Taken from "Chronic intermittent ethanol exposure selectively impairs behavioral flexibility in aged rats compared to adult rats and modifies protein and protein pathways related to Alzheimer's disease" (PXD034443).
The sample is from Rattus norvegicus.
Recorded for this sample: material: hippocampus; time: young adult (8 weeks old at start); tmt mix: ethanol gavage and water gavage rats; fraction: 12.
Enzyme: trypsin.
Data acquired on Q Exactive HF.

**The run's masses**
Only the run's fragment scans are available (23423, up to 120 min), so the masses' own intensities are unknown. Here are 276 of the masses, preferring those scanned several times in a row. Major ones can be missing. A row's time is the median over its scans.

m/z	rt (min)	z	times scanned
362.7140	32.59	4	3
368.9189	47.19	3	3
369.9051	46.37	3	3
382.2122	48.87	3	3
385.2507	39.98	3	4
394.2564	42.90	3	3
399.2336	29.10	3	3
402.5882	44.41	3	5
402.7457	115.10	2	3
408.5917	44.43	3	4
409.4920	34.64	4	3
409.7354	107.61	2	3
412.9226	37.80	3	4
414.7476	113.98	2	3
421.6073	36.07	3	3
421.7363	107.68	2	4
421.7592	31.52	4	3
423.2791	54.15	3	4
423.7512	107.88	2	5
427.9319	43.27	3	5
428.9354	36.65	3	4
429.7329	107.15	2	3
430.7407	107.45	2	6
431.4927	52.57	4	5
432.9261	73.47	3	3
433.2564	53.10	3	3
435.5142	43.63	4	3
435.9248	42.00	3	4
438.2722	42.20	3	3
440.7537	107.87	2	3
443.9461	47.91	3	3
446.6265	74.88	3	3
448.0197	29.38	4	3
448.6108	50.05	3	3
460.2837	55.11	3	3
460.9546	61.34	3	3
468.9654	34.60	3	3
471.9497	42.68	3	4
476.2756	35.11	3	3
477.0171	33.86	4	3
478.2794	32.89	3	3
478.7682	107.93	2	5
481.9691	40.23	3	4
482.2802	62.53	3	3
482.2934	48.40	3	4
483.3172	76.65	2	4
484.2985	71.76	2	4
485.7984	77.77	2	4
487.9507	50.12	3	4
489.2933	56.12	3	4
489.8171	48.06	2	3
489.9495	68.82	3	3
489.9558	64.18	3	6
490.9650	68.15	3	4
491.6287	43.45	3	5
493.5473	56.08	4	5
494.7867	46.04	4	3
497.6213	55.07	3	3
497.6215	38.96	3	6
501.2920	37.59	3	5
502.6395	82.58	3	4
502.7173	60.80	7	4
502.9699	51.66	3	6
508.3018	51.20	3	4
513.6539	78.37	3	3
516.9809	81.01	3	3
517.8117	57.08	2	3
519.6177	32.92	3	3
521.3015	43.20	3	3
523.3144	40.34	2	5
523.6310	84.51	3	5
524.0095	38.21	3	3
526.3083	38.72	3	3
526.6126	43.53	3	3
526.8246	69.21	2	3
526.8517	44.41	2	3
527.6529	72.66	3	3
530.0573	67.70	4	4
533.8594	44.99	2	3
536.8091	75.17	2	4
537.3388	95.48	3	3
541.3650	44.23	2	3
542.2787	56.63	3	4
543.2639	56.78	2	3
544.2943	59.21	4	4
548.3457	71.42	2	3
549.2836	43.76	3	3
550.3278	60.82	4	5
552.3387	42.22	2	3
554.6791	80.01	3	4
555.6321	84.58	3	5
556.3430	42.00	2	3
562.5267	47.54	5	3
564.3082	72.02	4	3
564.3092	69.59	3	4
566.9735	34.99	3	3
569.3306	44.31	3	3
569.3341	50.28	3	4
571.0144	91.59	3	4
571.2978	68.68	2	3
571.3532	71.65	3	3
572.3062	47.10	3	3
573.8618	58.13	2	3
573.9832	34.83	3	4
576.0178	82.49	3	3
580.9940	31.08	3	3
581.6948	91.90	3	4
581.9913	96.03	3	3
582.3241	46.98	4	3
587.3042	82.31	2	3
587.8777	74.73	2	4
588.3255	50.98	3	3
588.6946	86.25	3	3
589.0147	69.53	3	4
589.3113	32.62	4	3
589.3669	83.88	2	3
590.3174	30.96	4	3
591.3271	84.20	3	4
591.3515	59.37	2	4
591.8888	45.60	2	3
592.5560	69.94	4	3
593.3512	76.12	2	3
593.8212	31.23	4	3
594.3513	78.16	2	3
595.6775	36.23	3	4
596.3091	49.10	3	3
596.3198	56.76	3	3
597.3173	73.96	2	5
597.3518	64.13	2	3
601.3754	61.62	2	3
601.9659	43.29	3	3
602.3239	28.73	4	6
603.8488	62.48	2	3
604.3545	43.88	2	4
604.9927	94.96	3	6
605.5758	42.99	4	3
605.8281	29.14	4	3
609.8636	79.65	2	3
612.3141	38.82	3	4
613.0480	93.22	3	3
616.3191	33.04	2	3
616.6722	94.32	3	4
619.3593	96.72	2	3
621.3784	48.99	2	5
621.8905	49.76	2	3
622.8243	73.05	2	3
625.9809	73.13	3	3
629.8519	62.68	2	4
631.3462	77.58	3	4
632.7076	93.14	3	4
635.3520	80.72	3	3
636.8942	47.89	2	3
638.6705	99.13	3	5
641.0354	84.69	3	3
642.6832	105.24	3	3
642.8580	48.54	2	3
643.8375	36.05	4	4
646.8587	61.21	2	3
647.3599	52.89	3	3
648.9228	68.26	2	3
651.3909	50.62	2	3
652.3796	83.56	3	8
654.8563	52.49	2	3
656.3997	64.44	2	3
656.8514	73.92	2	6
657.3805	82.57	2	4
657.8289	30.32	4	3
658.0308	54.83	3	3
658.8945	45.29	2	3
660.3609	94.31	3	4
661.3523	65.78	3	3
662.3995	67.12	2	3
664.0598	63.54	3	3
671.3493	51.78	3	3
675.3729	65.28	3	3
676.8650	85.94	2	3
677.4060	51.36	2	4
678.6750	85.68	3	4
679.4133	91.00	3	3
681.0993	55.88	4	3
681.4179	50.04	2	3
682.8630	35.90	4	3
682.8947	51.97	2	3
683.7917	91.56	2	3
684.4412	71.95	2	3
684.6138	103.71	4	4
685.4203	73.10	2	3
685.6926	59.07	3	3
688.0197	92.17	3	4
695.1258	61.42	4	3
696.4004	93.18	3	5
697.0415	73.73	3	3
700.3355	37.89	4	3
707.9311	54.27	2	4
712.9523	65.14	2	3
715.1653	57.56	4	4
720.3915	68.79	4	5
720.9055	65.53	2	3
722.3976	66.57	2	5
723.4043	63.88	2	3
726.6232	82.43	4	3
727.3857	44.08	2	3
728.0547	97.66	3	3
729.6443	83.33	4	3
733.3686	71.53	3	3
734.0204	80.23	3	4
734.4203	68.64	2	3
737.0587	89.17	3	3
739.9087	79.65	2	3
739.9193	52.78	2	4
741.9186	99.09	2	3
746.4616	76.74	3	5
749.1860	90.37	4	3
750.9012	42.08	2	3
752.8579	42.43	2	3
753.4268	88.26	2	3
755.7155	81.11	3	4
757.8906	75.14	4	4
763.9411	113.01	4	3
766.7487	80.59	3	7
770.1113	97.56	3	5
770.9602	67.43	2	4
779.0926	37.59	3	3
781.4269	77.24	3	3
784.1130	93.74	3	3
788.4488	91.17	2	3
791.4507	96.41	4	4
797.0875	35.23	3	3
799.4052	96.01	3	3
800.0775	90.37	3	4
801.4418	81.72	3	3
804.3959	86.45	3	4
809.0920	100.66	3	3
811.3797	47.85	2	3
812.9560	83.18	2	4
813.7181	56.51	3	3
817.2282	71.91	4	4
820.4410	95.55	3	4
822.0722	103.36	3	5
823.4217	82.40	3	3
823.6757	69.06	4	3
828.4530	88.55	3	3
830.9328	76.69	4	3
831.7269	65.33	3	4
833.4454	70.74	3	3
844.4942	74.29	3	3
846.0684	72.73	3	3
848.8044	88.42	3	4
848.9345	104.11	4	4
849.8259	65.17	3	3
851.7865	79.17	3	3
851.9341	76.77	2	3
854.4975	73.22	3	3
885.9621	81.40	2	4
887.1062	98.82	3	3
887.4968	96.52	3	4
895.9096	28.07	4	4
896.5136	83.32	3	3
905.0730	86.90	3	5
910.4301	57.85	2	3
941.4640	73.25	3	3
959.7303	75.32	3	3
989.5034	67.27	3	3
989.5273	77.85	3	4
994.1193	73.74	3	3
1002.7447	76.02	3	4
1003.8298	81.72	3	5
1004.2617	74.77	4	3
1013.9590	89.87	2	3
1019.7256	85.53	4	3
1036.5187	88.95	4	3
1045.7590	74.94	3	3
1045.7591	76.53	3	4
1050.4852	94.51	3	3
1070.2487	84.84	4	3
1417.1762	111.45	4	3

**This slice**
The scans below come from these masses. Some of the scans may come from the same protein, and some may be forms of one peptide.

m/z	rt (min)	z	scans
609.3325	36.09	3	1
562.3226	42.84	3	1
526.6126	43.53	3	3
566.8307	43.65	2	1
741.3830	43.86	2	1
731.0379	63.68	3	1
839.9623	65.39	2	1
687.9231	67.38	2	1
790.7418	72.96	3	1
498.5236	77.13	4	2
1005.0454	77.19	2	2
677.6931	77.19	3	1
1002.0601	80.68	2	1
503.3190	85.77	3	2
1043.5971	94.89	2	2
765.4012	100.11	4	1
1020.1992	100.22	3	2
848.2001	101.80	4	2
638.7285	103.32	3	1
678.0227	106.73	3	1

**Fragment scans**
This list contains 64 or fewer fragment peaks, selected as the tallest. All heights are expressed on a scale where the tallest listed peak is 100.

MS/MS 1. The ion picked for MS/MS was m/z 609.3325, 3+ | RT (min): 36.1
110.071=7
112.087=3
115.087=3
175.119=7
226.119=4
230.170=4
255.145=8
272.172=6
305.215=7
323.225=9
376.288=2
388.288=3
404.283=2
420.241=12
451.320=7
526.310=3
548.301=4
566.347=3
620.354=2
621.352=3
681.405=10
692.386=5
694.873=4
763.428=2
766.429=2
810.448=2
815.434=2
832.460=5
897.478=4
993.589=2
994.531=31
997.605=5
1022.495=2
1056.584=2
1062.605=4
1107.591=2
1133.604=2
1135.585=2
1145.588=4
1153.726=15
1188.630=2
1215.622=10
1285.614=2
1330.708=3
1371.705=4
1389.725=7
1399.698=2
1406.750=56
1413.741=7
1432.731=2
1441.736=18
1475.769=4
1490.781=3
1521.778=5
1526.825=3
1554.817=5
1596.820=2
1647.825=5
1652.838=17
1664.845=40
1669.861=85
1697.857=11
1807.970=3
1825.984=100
Likeliest peptide: (tmtpro)-N(deam)QQRPSEAPQIPR
Estimated confidence: 99%
Competing matches: nothing close
Protein: Ras and Rab interactor 1 (Rin1, P97680)
Annotation: 1825.984 -> parent; 1406.750 -> y12; 994.531 -> y9; 1441.736 -> b10; 420.241 -> b1; 681.405 -> y6; 255.145 -> y2-NH3; 305.215 -> cleaved tag; 1413.741 -> a10; 1389.725 -> y12-NH3; 175.119 -> y1; 272.172 -> y2; 832.460 -> b4; 1554.817 -> b11; 1145.588 -> b7; 548.301 -> b2; 897.478 -> y8; 694.873 -> y12-H2O++; 1526.825 -> a11; 112.087 -> R-NH3 immonium; 815.434 -> b4-NH3; 810.448 -> y7; 1133.604 -> y10-NH3

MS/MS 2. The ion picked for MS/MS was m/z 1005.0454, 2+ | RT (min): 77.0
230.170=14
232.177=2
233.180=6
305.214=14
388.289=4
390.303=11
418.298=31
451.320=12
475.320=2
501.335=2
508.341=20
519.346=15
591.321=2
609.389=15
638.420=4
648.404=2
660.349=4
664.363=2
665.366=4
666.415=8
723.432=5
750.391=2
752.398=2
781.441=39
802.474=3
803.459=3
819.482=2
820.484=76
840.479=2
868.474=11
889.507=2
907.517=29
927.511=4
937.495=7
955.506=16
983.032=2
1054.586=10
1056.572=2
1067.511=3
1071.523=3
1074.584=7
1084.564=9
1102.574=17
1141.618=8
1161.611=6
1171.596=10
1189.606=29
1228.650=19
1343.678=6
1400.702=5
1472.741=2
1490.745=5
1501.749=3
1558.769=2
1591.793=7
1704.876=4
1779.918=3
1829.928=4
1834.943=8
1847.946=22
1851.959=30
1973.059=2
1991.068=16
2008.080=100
Likeliest peptide: (tmtpro)-LTFDSSFSPNTGK(tmtpro)
Estimated confidence: 99%
Competing matches: nothing close
Protein: Non-selective voltage-gated ion channel VDAC1 (Vdac1, Q9Z2L0)
Annotation: 820.484 -> y5; 781.441 -> b4; 418.298 -> b1; 1189.606 -> b8; 907.517 -> y6; 508.341 -> y2; 1228.650 -> y9; 1102.574 -> b7; 955.506 -> b6; 609.389 -> y3; 519.346 -> b2; 305.214 -> cleaved tag; 451.320 -> y1; 390.303 -> a1; 868.474 -> b5; 1054.586 -> y7; 1171.596 -> b8-H2O; 1084.564 -> b7-H2O; 666.415 -> b3; 1141.618 -> y8; 1074.584 -> a7; 1591.793 -> y12; 937.495 -> b6-H2O; 1343.678 -> y10; 1161.611 -> a8; 1400.702 -> b10; 723.432 -> y4; 1490.745 -> y11; 927.511 -> a6; 638.420 -> a3; 802.474 -> y5-H2O; 803.459 -> y5-NH3; 1501.749 -> b11; 648.404 -> b3-H2O; 889.507 -> y6-H2O; 1558.769 -> b12; 840.479 -> a5; 501.335 -> b2-H2O; 1472.741 -> y11-H2O

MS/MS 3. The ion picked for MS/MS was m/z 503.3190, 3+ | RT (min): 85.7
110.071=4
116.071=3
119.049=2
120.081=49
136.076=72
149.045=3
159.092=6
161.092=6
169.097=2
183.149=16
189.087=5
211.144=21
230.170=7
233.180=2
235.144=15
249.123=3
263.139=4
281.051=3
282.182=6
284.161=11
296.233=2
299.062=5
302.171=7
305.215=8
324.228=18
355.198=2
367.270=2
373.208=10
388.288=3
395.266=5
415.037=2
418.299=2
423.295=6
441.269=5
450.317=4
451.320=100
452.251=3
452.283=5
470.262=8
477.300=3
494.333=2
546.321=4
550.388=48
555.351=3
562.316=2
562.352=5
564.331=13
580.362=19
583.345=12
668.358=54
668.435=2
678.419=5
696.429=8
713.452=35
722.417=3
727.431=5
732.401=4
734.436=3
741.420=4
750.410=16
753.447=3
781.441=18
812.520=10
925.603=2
Likeliest peptide: TSLAPIIVYVK(tmtpro)
Estimated confidence: 99%
Competing matches: nothing close
Protein: Voltage-dependent L-type calcium channel subunit beta-2 (Cacnb2, Q8VGC3)
Annotation: 451.320 -> y1; 136.076 -> Y immonium; 550.388 -> y2; 713.452 -> y3; 211.144 -> int PI; 324.228 -> int PII; 183.149 -> int PI-CO; 235.144 -> int VY-CO; 583.345 -> b6; 284.161 -> b3-H2O; 812.520 -> y4; 373.208 -> b4; 696.429 -> b7; 305.215 -> cleaved tag; 470.262 -> b5; 302.171 -> b3; 161.092 -> a2; 282.182 -> int LAP; 423.295 -> int PIIV; 395.266 -> int LAPI; 189.087 -> b2; 678.419 -> b7-H2O; 263.139 -> int VY; 452.251 -> b5-H2O; 555.351 -> a6; 668.435 -> a7; 925.603 -> y5; 169.097 -> int AP; 355.198 -> b4-H2O

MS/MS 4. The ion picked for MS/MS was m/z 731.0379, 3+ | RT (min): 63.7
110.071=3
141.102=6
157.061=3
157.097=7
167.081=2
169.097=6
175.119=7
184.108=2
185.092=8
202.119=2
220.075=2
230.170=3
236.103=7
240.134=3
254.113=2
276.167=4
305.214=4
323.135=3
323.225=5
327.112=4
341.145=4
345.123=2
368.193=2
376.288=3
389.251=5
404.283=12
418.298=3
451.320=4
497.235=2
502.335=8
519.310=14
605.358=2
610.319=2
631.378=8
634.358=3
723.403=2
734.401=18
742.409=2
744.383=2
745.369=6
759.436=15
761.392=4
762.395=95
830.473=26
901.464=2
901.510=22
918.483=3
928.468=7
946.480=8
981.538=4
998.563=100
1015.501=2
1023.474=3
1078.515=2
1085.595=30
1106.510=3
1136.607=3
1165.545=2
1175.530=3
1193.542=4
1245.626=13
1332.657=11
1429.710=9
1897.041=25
Likeliest peptide: (tmtpro)-VDNEPSC(cam)SPAAQELLTR
Estimated confidence: 99%
Competing matches: nothing close
Protein: Protein TANC1 (Tanc1, Q6F6B3)
Annotation: 998.563 -> y9; 762.395 -> b4; 1085.595 -> y10; 830.473 -> y7; 901.510 -> y8; 734.401 -> a4; 759.436 -> y6; 519.310 -> b2; 1245.626 -> y11; 404.283 -> b1; 1332.657 -> y12; 1429.710 -> y13; 185.092 -> int PS; 631.378 -> y5; 502.335 -> y4; 946.480 -> b6; 928.468 -> b6-H2O; 175.119 -> y1; 157.097 -> int PS-CO; 745.369 -> b4-NH3; 141.102 -> int PA-CO; 169.097 -> int PA; 389.251 -> y3; 276.167 -> y2; 327.112 -> int PSC(cam)-H2O; 341.145 -> int NEP; 981.538 -> y9-NH3; 305.214 -> cleaved tag; 1193.542 -> b8; 1175.530 -> b8-H2O; 1106.510 -> b7; 323.135 -> int NEP-H2O; 240.134 -> int PAA; 918.483 -> a6; 376.288 -> a1; 497.235 -> int PAAQE; 167.081 -> int PS-H2O; 744.383 -> b4-H2O; 742.409 -> y6-NH3; 368.193 -> int PAAQ; 1078.515 -> a7; 610.319 -> int PAAQEL; 345.123 -> int PSC(cam); 605.358 -> a3; 1165.545 -> a8

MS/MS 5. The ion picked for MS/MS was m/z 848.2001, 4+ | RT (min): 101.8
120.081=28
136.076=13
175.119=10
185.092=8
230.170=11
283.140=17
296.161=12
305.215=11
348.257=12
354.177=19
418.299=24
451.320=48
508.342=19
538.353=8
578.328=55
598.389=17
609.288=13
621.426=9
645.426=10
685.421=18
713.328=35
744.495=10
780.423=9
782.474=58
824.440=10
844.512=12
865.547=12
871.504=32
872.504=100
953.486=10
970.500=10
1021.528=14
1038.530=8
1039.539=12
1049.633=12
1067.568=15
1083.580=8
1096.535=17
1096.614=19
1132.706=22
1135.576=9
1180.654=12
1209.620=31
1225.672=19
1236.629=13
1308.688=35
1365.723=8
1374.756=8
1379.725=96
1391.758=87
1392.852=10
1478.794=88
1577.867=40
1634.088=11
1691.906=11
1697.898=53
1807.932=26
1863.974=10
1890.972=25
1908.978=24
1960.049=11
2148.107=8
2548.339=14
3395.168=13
Likeliest peptide: (tmtpro)-LC(cam)PPVPGQALMDMVVSPPTPSEPSFK(tmtpro)
Estimated confidence: 90%
Competing matches: nothing close
Protein: Alanine aminotransferase 1 (Gpt, P25409)
Annotation: 782.474 -> y4; 578.328 -> b2; 451.320 -> y1; 871.504 -> b5; 120.081 -> F immonium; 418.299 -> b1; 354.177 -> int PGQA; 685.421 -> y3; 598.389 -> y2; 283.140 -> int PGQ; 609.288 -> int PPTPSE; 296.161 -> int PPT; 305.215 -> cleaved tag; 780.423 -> y12-NH3++; 2148.107 -> y17-H2O

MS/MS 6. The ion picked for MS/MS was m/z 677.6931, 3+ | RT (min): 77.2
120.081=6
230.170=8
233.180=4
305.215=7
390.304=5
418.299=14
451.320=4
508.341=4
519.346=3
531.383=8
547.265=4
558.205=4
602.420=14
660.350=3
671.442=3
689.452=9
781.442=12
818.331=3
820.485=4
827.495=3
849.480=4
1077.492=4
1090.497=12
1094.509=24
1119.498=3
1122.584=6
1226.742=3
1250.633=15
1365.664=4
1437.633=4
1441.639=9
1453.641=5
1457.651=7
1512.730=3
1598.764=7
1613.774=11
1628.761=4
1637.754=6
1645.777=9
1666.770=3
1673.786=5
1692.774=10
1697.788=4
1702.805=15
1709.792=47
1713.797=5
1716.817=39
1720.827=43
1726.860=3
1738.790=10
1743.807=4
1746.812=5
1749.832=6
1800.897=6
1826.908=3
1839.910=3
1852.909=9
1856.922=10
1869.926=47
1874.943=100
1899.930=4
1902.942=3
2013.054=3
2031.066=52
Likeliest peptide: unidentified

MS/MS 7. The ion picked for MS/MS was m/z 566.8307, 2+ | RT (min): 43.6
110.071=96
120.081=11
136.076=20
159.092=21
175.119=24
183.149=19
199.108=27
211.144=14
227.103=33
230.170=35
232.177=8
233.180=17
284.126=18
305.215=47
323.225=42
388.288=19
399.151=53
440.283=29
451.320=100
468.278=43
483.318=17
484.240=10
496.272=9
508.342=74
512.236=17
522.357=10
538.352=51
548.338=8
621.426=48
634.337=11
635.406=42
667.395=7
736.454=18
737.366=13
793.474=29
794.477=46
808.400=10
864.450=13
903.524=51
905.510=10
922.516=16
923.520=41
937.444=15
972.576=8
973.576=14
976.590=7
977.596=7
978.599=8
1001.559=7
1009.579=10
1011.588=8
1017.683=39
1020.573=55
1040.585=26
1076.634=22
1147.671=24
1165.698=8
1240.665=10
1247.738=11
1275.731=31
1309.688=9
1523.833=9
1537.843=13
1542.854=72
Likeliest peptide: LPEGDLGK(tmtpro)
Estimated confidence: 99%
Competing matches: nothing close
Protein: Eukaryotic translation initiation factor 5A-1 (Eif5a, Q3T1J1)
Annotation: 451.320 -> y1; 508.342 -> y2; 399.151 -> int PEGD; 621.426 -> y3; 305.215 -> cleaved tag; 793.474 -> y5; 183.149 -> a2; 284.126 -> int PEG; 736.454 -> y4; 512.236 -> b5; 922.516 -> y6; 211.144 -> b2; 484.240 -> a5; 1001.559 -> y7-H2O

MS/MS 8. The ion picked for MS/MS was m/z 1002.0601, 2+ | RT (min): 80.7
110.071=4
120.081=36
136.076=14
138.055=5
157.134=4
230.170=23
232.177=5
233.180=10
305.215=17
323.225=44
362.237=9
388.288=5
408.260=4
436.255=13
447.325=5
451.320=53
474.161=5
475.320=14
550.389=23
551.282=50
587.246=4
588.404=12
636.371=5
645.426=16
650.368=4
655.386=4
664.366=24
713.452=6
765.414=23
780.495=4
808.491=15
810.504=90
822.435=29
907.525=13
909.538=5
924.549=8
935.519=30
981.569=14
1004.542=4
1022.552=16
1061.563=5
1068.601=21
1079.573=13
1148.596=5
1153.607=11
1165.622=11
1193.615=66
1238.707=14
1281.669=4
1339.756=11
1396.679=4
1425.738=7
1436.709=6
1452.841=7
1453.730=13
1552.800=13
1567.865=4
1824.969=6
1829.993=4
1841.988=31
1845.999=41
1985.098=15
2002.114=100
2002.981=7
Likeliest peptide: (tmtpro)-MDITGLSGNPYVK(tmtpro)
Estimated confidence: 99%
Competing matches: nothing close
Protein: Synaptotagmin-11 (Syt11, O08835)
Annotation: 810.504 -> y4; 1193.615 -> b9; 451.320 -> y1; 551.282 -> b2; 935.519 -> b6; 822.435 -> b5; 664.366 -> b3; 550.389 -> y2; 765.414 -> b4; 1068.601 -> y7; 305.215 -> cleaved tag; 1022.552 -> b7; 981.569 -> y6; 1238.707 -> y9; 136.076 -> Y immonium; 436.255 -> b1; 1552.800 -> b12; 1079.573 -> b8; 1453.730 -> b11; 907.525 -> y5-NH3; 1165.622 -> a9; 1339.756 -> y10; 924.549 -> y5; 1452.841 -> y11; 1425.738 -> a11; 713.452 -> y3; 1436.709 -> b11-NH3; 636.371 -> a3; 1061.563 -> b8-H2O; 1004.542 -> b7-H2O; 1567.865 -> y12; 408.260 -> a1

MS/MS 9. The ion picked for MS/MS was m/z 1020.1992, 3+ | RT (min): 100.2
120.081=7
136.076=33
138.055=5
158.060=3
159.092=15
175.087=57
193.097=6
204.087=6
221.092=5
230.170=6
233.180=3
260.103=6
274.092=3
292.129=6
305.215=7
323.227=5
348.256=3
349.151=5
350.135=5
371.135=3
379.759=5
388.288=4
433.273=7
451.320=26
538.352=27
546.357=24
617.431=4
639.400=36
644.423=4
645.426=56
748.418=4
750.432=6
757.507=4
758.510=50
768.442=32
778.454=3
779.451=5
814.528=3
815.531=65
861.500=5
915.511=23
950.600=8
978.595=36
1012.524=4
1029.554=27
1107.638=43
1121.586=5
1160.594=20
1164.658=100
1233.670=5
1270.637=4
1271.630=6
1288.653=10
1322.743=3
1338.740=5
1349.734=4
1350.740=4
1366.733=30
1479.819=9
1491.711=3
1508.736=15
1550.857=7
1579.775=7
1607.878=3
Likeliest peptide: (tmtpro)-GALVLGYEGW(ox)LAGYQMNFETSK(tmtpro)
Estimated confidence: 99%
Competing matches: nothing close
Protein: Non-selective voltage-gated ion channel VDAC1 (Vdac1, Q9Z2L0)
Annotation: 1164.658 -> b9; 815.531 -> b6; 645.426 -> b4; 758.510 -> b5; 1107.638 -> b8; 978.595 -> b7; 639.400 -> y3; 136.076 -> Y immonium; 768.442 -> y4; 1366.733 -> b10; 1029.554 -> y6; 538.352 -> y2; 451.320 -> y1; 546.357 -> b3; 915.511 -> y5; 1160.594 -> y7; 1508.736 -> y10; 159.092 -> W immonium; 1288.653 -> y8; 1479.819 -> b11; 950.600 -> a7; 1579.775 -> y11; 433.273 -> b2; 305.215 -> cleaved tag; 1550.857 -> b12; 120.081 -> F immonium; 193.097 -> int GY-CO; 292.129 -> int YQ; 260.103 -> int GW(ox); 1271.630 -> y8-NH3; 750.432 -> y4-H2O; 350.135 -> int GYE; 349.151 -> int GYQ; 1338.740 -> a10; 221.092 -> int GY; 1270.637 -> y8-H2O; 1012.524 -> y6-NH3; 617.431 -> a4; 1607.878 -> b13; 1491.711 -> y10-NH3

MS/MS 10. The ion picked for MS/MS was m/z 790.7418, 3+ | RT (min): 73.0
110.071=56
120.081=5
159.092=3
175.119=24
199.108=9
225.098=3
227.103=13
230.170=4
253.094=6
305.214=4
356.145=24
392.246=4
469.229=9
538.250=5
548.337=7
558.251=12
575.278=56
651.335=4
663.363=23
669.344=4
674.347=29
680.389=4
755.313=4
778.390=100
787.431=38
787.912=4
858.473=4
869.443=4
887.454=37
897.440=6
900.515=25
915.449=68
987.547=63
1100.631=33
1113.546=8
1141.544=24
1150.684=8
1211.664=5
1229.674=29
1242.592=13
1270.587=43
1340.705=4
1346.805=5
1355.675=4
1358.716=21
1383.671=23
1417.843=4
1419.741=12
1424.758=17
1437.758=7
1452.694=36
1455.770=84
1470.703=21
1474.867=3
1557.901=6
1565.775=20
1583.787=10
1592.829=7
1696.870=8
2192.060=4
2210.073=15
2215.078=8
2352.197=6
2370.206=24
Likeliest peptide: (tmtpro)-SGVDDHPEELSLLVPTSDR
Estimated confidence: 99%
Competing matches: nothing close
Protein: Dysbindin domain-containing protein 2 (Dbndd2, A0ABK0LCG8)
Annotation: 778.390 -> b5; 1455.770 -> y13; 915.449 -> b6; 987.547 -> y9; 575.278 -> y5; 110.071 -> H immonium; 1270.587 -> b9; 787.431 -> y7; 887.454 -> a6; 1452.694 -> b11-H2O; 1100.631 -> y10; 674.347 -> y6; 1229.674 -> y11; 900.515 -> y8; 2370.206 -> parent; 1141.544 -> b8; 175.119 -> y1; 356.145 -> int PEE; 663.363 -> b4; 1383.671 -> b10; 1470.703 -> b11; 1358.716 -> y12; 1565.775 -> b12-H2O; 227.103 -> int PE; 1242.592 -> a9; 558.251 -> y5-NH3; 1583.787 -> b12; 199.108 -> int PT; 469.229 -> int PEEL; 1113.546 -> a8; 1696.870 -> b13; 1592.829 -> y14; 548.337 -> b3; 1437.758 -> y13-H2O; 897.440 -> b6-H2O; 253.094 -> int DH; 1211.664 -> y11-H2O; 787.912 -> y14-H2O++; 669.344 -> int PEELSL; 1340.705 -> y12-H2O; 1355.675 -> a10; 305.214 -> cleaved tag; 392.246 -> b1; 225.098 -> int DH-CO

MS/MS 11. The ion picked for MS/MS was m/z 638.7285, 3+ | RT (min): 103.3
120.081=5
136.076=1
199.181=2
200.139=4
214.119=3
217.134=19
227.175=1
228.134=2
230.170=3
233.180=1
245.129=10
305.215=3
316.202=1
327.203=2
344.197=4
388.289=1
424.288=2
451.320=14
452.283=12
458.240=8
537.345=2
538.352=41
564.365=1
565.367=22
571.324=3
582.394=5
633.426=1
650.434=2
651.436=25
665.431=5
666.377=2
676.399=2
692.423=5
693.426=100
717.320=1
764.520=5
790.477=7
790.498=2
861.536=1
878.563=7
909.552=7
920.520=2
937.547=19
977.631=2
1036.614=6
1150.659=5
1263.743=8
Likeliest peptide: (tmtpro)-FLQPFVNLLSK(tmtpro)
Estimated confidence: 99%
Competing matches: nothing close
Protein: ATP-binding cassette sub-family C member 8 (Abcc8, Q09429) (or a close relative)
Annotation: 693.426 -> b3; 538.352 -> y2; 651.436 -> y3; 565.367 -> b2; 217.134 -> int PF-CO; 937.547 -> b5; 451.320 -> y1; 452.283 -> b1; 245.129 -> int PF; 1263.743 -> b8; 458.240 -> int PFVN; 878.563 -> y5; 790.477 -> b4; 909.552 -> a5; 1036.614 -> b6; 665.431 -> a3; 1150.659 -> b7; 764.520 -> y4; 120.081 -> F immonium; 344.197 -> int PFV; 200.139 -> int NL-CO; 214.119 -> int VN; 571.324 -> int PFVNL; 305.215 -> cleaved tag; 228.134 -> int NL; 920.520 -> b5-NH3; 977.631 -> y6; 424.288 -> a1; 327.203 -> int VNL; 199.181 -> int LL-CO; 676.399 -> b3-NH3; 861.536 -> y5-NH3; 633.426 -> y3-H2O; 227.175 -> int LL

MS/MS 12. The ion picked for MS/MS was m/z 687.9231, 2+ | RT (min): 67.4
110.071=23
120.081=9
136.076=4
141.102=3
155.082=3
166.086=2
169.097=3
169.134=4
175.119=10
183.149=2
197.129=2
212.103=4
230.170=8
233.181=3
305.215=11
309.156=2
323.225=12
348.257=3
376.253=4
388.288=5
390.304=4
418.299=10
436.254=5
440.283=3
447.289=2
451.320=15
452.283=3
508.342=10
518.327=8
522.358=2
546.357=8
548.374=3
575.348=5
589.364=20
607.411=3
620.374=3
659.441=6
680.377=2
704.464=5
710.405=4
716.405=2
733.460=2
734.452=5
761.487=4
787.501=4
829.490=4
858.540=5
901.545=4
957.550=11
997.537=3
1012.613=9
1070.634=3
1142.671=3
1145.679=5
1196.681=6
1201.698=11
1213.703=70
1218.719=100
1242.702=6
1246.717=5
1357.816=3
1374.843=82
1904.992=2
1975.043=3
Likeliest peptide: (tmtpro)-IQIQNLSVR
Estimated confidence: 90%
Competing matches: nothing close
Protein: ATP-binding cassette sub-family C member 8 (Abcc8, Q09429)
Annotation: 1374.843 -> parent; 305.215 -> cleaved tag; 957.550 -> y8; 175.119 -> y1; 418.299 -> b1; 546.357 -> b2; 659.441 -> b3; 829.490 -> y7; 390.304 -> a1; 901.545 -> b5; 787.501 -> b4; 716.405 -> y6

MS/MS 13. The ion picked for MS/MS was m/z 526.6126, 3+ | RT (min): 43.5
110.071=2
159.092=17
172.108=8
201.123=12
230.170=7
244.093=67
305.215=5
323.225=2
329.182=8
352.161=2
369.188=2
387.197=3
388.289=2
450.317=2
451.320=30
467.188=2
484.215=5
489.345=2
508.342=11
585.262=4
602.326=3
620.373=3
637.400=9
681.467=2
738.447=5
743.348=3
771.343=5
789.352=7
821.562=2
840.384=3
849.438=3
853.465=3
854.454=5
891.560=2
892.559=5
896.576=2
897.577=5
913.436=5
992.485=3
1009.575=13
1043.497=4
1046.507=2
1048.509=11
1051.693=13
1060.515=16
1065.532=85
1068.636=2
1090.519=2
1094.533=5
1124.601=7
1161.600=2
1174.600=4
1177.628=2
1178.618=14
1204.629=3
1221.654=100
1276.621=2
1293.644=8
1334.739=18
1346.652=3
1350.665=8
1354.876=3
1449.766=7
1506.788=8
Likeliest peptide: AGDLPDRDTWK(tmtpro)
Estimated confidence: 99%
Competing matches: nothing close
Protein: Sodium- and chloride-dependent GABA transporter 1 (Slc6a1, P23978)
Annotation: 1221.654 -> y7; 244.093 -> b3; 451.320 -> y1; 1334.739 -> y8; 159.092 -> W immonium; 1009.575 -> y5; 637.400 -> y2; 1506.788 -> y10; 1449.766 -> y9; 1124.601 -> y6; 484.215 -> int PDRD; 738.447 -> y3; 305.215 -> cleaved tag; 771.343 -> int PDRDTW; 585.262 -> int PDRDT; 1204.629 -> y7-NH3; 602.326 -> y7-H2O++; 620.373 -> y2-NH3; 840.384 -> b8; 369.188 -> int PDR

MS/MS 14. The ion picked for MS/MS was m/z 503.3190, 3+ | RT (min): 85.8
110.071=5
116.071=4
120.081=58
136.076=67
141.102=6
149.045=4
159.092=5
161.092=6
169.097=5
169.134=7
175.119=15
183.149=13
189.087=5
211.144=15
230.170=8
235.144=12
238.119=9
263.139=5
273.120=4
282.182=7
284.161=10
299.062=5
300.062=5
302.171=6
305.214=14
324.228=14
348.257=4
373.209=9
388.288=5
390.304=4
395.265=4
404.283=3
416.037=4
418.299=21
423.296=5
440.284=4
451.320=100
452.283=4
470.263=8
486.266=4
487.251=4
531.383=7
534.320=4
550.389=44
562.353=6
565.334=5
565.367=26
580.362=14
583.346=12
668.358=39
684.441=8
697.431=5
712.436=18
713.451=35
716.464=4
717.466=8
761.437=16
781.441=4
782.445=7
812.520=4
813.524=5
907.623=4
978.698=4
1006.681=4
The same precursor as scan 3 and at about the same time. The peaks in common include scan 3's b3, b4, b5, b6, y1, y2, y3 and y4.
Likeliest peptide: TSLAPIIVYVK(tmtpro)
Estimated confidence: 99%
Competing matches: nothing close
Protein: Voltage-dependent L-type calcium channel subunit beta-2 (Cacnb2, Q8VGC3)
Annotation: 451.320 -> y1; 136.076 -> Y immonium; 550.389 -> y2; 713.451 -> y3; 211.144 -> int PI; 324.228 -> int PII; 305.214 -> cleaved tag; 183.149 -> int PI-CO; 583.346 -> b6; 235.144 -> int VY-CO; 284.161 -> b3-H2O; 373.209 -> b4; 470.263 -> b5; 282.182 -> int LAP; 302.171 -> b3; 161.092 -> a2; 141.102 -> int AP-CO; 189.087 -> b2; 169.097 -> int AP; 263.139 -> int VY; 565.334 -> b6-H2O; 423.296 -> int PIIV; 395.265 -> int LAPI; 812.520 -> y4

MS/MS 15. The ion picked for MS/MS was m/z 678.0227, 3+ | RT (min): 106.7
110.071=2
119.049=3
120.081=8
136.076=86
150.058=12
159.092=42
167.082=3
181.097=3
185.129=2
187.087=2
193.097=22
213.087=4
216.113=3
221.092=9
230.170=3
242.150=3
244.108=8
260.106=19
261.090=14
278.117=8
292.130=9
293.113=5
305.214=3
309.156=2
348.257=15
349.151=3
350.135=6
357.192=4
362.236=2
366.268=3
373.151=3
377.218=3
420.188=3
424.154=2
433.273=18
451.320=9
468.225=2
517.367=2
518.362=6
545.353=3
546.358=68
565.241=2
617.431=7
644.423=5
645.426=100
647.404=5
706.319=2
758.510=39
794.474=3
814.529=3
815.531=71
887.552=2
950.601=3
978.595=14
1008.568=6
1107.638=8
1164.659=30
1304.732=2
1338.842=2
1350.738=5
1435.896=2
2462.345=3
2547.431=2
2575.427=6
Against scan 9, this peptide measures about 1026.53 Da lighter. Shared peaks include that scan's b2, b3, b4, b5, b6, b7, b8 and b9.
Likeliest peptide: (tmtpro)-GALVLGYEGWLAGYQM
Estimated confidence: 99%
Competing matches: nothing close
Protein: Non-selective voltage-gated ion channel VDAC1 (Vdac1, Q9Z2L0)
Annotation: 645.426 -> b4; 136.076 -> Y immonium; 815.531 -> b6; 546.358 -> b3; 159.092 -> W immonium; 758.510 -> b5; 1164.659 -> b9; 193.097 -> int GY-CO; 260.106 -> y2-H2O; 433.273 -> b2; 978.595 -> b7; 261.090 -> y2-NH3; 150.058 -> y1; 292.130 -> int YQ; 221.092 -> int GY; 1107.638 -> b8; 278.117 -> y2; 244.108 -> int GW; 617.431 -> a4; 350.135 -> int GYE; 518.362 -> a3; 1350.738 -> b10; 293.113 -> int YE; 357.192 -> int GWL; 349.151 -> int GYQ; 950.601 -> a7; 305.214 -> cleaved tag; 242.150 -> int LAG; 373.151 -> int EGW; 216.113 -> int GW-CO; 420.188 -> int AGYQ; 362.236 -> b1; 185.129 -> int AL; 424.154 -> y3-NH3

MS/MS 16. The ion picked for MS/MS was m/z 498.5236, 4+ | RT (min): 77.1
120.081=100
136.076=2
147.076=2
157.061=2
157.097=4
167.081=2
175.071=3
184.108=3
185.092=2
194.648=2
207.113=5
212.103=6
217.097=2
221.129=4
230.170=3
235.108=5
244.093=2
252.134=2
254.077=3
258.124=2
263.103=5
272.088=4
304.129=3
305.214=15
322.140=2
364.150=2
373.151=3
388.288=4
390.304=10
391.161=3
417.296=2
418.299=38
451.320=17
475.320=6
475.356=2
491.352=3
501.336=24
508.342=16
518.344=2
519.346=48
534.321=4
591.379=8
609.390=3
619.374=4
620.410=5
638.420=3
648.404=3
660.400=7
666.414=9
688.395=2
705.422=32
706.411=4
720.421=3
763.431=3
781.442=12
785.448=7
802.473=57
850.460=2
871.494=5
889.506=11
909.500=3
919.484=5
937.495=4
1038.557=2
Relative to scan 2, the neutral mass is about 18.01 Da lighter. The peaks in common include scan 2's b1, b2, b3, b4, y1 and y2. Moved by the same mass: that scan's y3 to 591.379, y4 to 705.422, y5 to 802.473, y6 to 889.506.
Likeliest peptide: (tmtpro)-LTFDSSFSPNT(-h2o)GK(tmtpro)
Estimated confidence: 85%
Competing matches: nothing close
Protein: Non-selective voltage-gated ion channel VDAC1 (Vdac1, Q9Z2L0)
Annotation: 120.081 -> F immonium; 802.473 -> y5; 519.346 -> b2; 418.299 -> b1; 705.422 -> y4; 501.336 -> b2-H2O; 451.320 -> y1; 508.342 -> y2; 305.214 -> cleaved tag; 781.442 -> b4; 889.506 -> y6; 390.304 -> a1; 666.414 -> b3; 591.379 -> y3; 785.448 -> y5-NH3; 212.103 -> int PN; 235.108 -> int SF; 207.113 -> int SF-CO; 871.494 -> y6-H2O; 263.103 -> int FD; 157.097 -> int SP-CO; 937.495 -> b6-H2O; 304.129 -> int SSF-H2O; 175.071 -> int SS; 638.420 -> a3; 648.404 -> b3-H2O; 491.352 -> a2; 184.108 -> int PN-CO; 763.431 -> b4-H2O; 157.061 -> int SS-H2O; 147.076 -> int SS-CO; 850.460 -> b5-H2O; 167.081 -> int SP-H2O; 217.097 -> int SF-H2O; 185.092 -> int SP; 688.395 -> y4-NH3; 364.150 -> int TFD; 322.140 -> int SSF

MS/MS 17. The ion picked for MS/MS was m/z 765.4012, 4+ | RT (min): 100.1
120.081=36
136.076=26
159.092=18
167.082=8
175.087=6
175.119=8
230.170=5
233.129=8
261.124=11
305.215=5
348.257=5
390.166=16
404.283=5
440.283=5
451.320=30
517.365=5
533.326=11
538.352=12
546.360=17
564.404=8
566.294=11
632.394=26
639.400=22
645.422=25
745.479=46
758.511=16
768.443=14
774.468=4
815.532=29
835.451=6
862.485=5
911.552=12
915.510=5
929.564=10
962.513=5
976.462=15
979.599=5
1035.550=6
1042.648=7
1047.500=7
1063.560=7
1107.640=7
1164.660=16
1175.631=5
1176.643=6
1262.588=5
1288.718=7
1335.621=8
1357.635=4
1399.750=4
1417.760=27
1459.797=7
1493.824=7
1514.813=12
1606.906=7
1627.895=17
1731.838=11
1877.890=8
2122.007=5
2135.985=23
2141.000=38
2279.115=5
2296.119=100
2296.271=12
The same neutral mass as scan 9, at another charge and at about the same time. A modification may sit on another residue here, which would move the fragments between the two sites. The peaks in common include scan 9's b6, b8, b9, y1, y2, y3, y4 and y5.
Likeliest peptide: (tmtpro)-GALVLGYEGWLAGYQM(ox)NFETSK(tmtpro)
Estimated confidence: 99%
Competing matches: nothing close
Protein: Non-selective voltage-gated ion channel VDAC1 (Vdac1, Q9Z2L0)
Annotation: 120.081 -> F immonium; 451.320 -> y1; 815.532 -> b6; 136.076 -> Y immonium; 645.422 -> b4; 639.400 -> y3; 159.092 -> W immonium; 546.360 -> b3; 1164.660 -> b9; 758.511 -> b5; 768.443 -> y4; 538.352 -> y2; 1107.640 -> b8; 305.215 -> cleaved tag; 915.510 -> y5

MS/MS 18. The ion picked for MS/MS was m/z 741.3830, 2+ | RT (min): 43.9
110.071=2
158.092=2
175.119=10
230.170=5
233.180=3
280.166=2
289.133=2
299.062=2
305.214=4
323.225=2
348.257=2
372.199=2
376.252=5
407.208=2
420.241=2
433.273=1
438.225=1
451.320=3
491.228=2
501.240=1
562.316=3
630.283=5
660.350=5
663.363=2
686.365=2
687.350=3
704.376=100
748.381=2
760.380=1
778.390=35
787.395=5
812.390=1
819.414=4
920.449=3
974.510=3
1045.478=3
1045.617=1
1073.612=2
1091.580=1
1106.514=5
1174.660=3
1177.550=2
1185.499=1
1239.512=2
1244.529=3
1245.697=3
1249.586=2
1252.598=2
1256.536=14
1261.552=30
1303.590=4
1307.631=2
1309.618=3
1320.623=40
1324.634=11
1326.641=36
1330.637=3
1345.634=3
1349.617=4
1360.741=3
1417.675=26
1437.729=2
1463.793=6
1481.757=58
Likeliest peptide: (tmtpro)-AGETDPVTTMR
Estimated confidence: 99%
Competing matches: nothing close
Protein: Hydroxyacylglutathione hydrolase, mitochondrial (Hagh, O35952)
Annotation: 704.376 -> y6; 1481.757 -> parent; 778.390 -> b5; 175.119 -> y1; 1106.514 -> y10; 376.252 -> b1; 305.214 -> cleaved tag; 974.510 -> b7; 687.350 -> y6-NH3; 920.449 -> y8; 562.316 -> b3; 348.257 -> a1; 289.133 -> y2-NH3; 686.365 -> y6-H2O; 158.092 -> y1-NH3; 491.228 -> y4-NH3; 663.363 -> b4; 407.208 -> y3; 760.380 -> b5-H2O; 433.273 -> b2

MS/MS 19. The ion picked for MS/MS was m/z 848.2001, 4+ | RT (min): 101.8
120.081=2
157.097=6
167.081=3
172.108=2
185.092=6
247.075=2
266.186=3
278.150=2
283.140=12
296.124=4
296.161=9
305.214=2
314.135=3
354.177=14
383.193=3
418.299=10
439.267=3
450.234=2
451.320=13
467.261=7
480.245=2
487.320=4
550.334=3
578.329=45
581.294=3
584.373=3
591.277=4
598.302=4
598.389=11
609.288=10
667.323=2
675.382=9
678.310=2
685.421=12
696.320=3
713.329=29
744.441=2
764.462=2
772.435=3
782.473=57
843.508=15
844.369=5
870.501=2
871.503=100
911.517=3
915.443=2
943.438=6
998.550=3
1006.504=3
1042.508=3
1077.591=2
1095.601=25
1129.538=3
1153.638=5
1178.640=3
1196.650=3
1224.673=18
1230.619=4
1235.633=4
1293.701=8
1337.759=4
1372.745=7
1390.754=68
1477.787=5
The same precursor as scan 5 and at about the same time. Recurring here: scan 5's b1, b2, b5, y1, y2, y3 and y4.
Likeliest peptide: (tmtpro)-LC(cam)PPVPGQALMDMVVSPPTPSEPSFK(tmtpro)
Estimated confidence: 99%
Competing matches: nothing close
Protein: Alanine aminotransferase 1 (Gpt, P25409)
Annotation: 871.503 -> b5; 1390.754 -> y10; 782.473 -> y4; 578.329 -> b2; 1095.601 -> y7; 1224.673 -> b9; 843.508 -> a5; 354.177 -> int PGQA; 451.320 -> y1; 283.140 -> int PGQ; 685.421 -> y3; 598.389 -> y2; 609.288 -> int PPTPSE; 418.299 -> b1; 296.161 -> int PPT; 675.382 -> b3; 1293.701 -> y9; 467.261 -> int PGQAL; 1372.745 -> y10-H2O; 185.092 -> int SP; 157.097 -> int SP-CO; 1477.787 -> y11; 1153.638 -> b8; 296.124 -> int PSE-H2O; 1337.759 -> b10; 598.302 -> int PGQALM; 314.135 -> int PSE; 998.550 -> y6; 550.334 -> a2; 167.081 -> int SP-H2O; 772.435 -> b4; 911.517 -> y5; 383.193 -> int SPPT; 1178.640 -> y8-H2O; 1196.650 -> y8; 1077.591 -> y7-H2O; 744.441 -> a4; 120.081 -> F immonium; 764.462 -> y4-H2O; 278.150 -> int PPT-H2O; 247.075 -> int MD; 480.245 -> int PPTPS; 305.214 -> cleaved tag

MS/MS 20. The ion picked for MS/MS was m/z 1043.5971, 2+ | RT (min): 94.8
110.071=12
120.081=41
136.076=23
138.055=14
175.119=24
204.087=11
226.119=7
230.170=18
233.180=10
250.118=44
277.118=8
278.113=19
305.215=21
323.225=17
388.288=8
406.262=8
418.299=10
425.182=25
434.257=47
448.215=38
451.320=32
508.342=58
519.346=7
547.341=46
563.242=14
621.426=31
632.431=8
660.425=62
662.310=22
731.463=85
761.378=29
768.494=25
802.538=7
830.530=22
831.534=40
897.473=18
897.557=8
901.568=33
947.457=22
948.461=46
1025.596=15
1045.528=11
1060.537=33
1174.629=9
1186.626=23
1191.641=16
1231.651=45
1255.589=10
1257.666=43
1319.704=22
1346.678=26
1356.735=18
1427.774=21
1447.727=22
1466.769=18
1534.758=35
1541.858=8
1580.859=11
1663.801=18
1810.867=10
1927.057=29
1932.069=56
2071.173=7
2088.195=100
Likeliest peptide: (tmtpro)-ELLAVAC(cam)EQFLGK(tmtpro)
Estimated confidence: 99%
Competing matches: nothing close
Protein: Flotillin-2 (Flot2, Q9Z2S9)
Annotation: 731.463 -> b4; 660.425 -> b3; 508.342 -> y2; 434.257 -> b1; 547.341 -> b2; 120.081 -> F immonium; 901.568 -> b6; 451.320 -> y1; 621.426 -> y3; 768.494 -> y4; 830.530 -> b5; 305.215 -> cleaved tag; 1025.596 -> y6; 406.262 -> a1; 632.431 -> a3; 519.346 -> a2; 802.538 -> a5

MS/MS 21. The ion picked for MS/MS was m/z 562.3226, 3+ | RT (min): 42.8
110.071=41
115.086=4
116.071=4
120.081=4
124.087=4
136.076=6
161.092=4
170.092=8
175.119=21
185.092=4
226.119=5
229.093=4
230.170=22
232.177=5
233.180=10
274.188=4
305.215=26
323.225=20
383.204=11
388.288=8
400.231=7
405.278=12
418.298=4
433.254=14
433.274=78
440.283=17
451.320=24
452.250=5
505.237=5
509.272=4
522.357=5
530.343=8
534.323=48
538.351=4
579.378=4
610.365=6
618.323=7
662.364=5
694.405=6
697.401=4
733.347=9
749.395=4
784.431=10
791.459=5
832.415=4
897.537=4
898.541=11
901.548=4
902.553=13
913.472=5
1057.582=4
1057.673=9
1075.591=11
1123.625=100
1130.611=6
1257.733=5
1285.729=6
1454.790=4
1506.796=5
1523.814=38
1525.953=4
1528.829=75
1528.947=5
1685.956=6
Likeliest peptide: unassigned

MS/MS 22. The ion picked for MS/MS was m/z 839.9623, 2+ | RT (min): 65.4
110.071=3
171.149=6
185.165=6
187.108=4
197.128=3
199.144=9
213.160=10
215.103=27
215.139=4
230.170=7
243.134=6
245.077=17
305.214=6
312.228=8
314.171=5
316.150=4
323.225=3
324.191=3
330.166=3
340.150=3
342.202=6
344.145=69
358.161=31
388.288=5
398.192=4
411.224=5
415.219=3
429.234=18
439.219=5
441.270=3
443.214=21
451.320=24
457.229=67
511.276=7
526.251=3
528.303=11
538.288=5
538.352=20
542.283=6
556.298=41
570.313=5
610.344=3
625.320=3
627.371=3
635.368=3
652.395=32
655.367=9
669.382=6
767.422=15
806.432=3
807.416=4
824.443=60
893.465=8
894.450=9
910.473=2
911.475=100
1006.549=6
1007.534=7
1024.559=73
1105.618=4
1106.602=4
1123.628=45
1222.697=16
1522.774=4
Likeliest peptide: VDEIVVLSGDNSK(tmtpro)
Estimated confidence: 99%
Competing matches: nothing close
Protein: Flotillin-2 (Flot2, Q9Z2S9)
Annotation: 911.475 -> y6; 1024.559 -> y7; 344.145 -> b3; 457.229 -> b4; 824.443 -> y5; 1123.628 -> y8; 556.298 -> b5; 652.395 -> y3; 358.161 -> int DEI; 215.103 -> b2; 451.320 -> y1; 538.352 -> y2; 429.234 -> a4; 245.077 -> int DE; 1222.697 -> y9; 767.422 -> y4; 528.303 -> a5; 213.160 -> int IV; 894.450 -> y6-NH3; 655.367 -> b6; 199.144 -> int VV; 312.228 -> int IVV; 893.465 -> y6-H2O; 1007.534 -> y7-NH3; 243.134 -> int EI; 1006.549 -> y7-H2O; 305.214 -> cleaved tag; 185.165 -> int IV-CO; 342.202 -> int EIV; 171.149 -> int VV-CO; 439.219 -> b4-H2O; 538.288 -> b5-H2O; 215.139 -> int EI-CO; 187.108 -> a2; 1105.618 -> y8-H2O; 1106.602 -> y8-NH3; 316.150 -> a3; 807.416 -> y5-NH3; 635.368 -> y3-NH3; 627.371 -> a6; 324.191 -> int EIV-H2O; 441.270 -> int EIVV; 340.150 -> int DEI-H2O; 806.432 -> y5-H2O

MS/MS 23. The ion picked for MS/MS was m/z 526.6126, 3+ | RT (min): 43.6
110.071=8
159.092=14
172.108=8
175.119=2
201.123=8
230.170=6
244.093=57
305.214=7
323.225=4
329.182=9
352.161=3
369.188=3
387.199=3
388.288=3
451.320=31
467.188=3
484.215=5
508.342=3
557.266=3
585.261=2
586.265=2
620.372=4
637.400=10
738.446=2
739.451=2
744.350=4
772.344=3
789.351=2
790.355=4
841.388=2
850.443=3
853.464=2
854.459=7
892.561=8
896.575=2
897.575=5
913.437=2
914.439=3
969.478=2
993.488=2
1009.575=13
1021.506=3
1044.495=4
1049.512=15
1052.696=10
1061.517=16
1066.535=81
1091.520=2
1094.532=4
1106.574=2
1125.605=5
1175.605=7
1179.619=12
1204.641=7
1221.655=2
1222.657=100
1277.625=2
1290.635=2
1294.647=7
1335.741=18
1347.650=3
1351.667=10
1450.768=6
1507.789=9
The same precursor as scan 13 and at about the same time. The peaks in common include scan 13's b3, y1, y2, y3, y5 and y7.
Likeliest peptide: AGDLPDRDTWK(tmtpro)
Estimated confidence: 99%
Competing matches: nothing close
Protein: Sodium- and chloride-dependent GABA transporter 1 (Slc6a1, P23978)
Annotation: 244.093 -> b3; 451.320 -> y1; 159.092 -> W immonium; 1009.575 -> y5; 637.400 -> y2; 305.214 -> cleaved tag; 484.215 -> int PDRD; 620.372 -> y2-NH3; 369.188 -> int PDR; 1221.655 -> y7; 738.446 -> y3; 585.261 -> int PDRDT

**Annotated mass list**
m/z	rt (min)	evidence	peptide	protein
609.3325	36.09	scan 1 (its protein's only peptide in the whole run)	(tmtpro)-N(deam)QQRPSEAPQIPR	Rin1 (rests on one peptide)
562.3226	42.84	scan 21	unknown	-
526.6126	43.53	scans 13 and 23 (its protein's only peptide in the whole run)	AGDLPDRDTWK(tmtpro)	Slc6a1 (rests on one peptide)
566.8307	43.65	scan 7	LPEGDLGK(tmtpro)	Eif5a
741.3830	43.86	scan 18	(tmtpro)-AGETDPVTTMR	Hagh
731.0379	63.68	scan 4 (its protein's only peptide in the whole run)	(tmtpro)-VDNEPSC(cam)SPAAQELLTR	Tanc1 (rests on one peptide)
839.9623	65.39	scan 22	VDEIVVLSGDNSK(tmtpro)	Flot2
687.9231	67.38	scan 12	(tmtpro)-IQIQNLSVR	Abcc8
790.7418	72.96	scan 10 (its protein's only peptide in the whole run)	(tmtpro)-SGVDDHPEELSLLVPTSDR	Dbndd2 (rests on one peptide)
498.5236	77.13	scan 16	(tmtpro)-LTFDSSFSPNT(-h2o)GK(tmtpro)	Vdac1
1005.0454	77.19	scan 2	(tmtpro)-LTFDSSFSPNTGK(tmtpro)	Vdac1
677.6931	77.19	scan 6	unknown	-
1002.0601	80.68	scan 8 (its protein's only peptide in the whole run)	(tmtpro)-MDITGLSGNPYVK(tmtpro)	Syt11 (rests on one peptide)
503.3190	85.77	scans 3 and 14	TSLAPIIVYVK(tmtpro)	Cacnb2
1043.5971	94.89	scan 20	(tmtpro)-ELLAVAC(cam)EQFLGK(tmtpro)	Flot2
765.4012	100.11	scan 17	(tmtpro)-GALVLGYEGWLAGYQM(ox)NFETSK(tmtpro)	Vdac1
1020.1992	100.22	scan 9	(tmtpro)-GALVLGYEGW(ox)LAGYQMNFETSK(tmtpro)	Vdac1
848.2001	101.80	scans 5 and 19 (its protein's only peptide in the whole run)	(tmtpro)-LC(cam)PPVPGQALMDMVVSPPTPSEPSFK(tmtpro)	Gpt (rests on one peptide)
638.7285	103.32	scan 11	(tmtpro)-FLQPFVNLLSK(tmtpro)	Abcc8 (or a close relative)
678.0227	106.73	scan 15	(tmtpro)-GALVLGYEGWLAGYQM	Vdac1

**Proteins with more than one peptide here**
- Scans 2, 9, 15, 16 and 17: 3 peptides of Non-selective voltage-gated ion channel VDAC1 (Vdac1, Q9Z2L0). These scans cover residues 97-109 and 140-161 of its 283 residues.
- Scans 11 and 12: 2 peptides of ATP-binding cassette sub-family C member 8 (Abcc8, Q09429). These scans cover residues 217-227 and 1345-1353 of its 1582 residues. 1 of the peptides could also come from a close relative.
- Scans 20 and 22: 2 peptides of Flotillin-2 (Flot2, Q9Z2S9). These scans cover residues 82-94 and 378-390 of its 428 residues.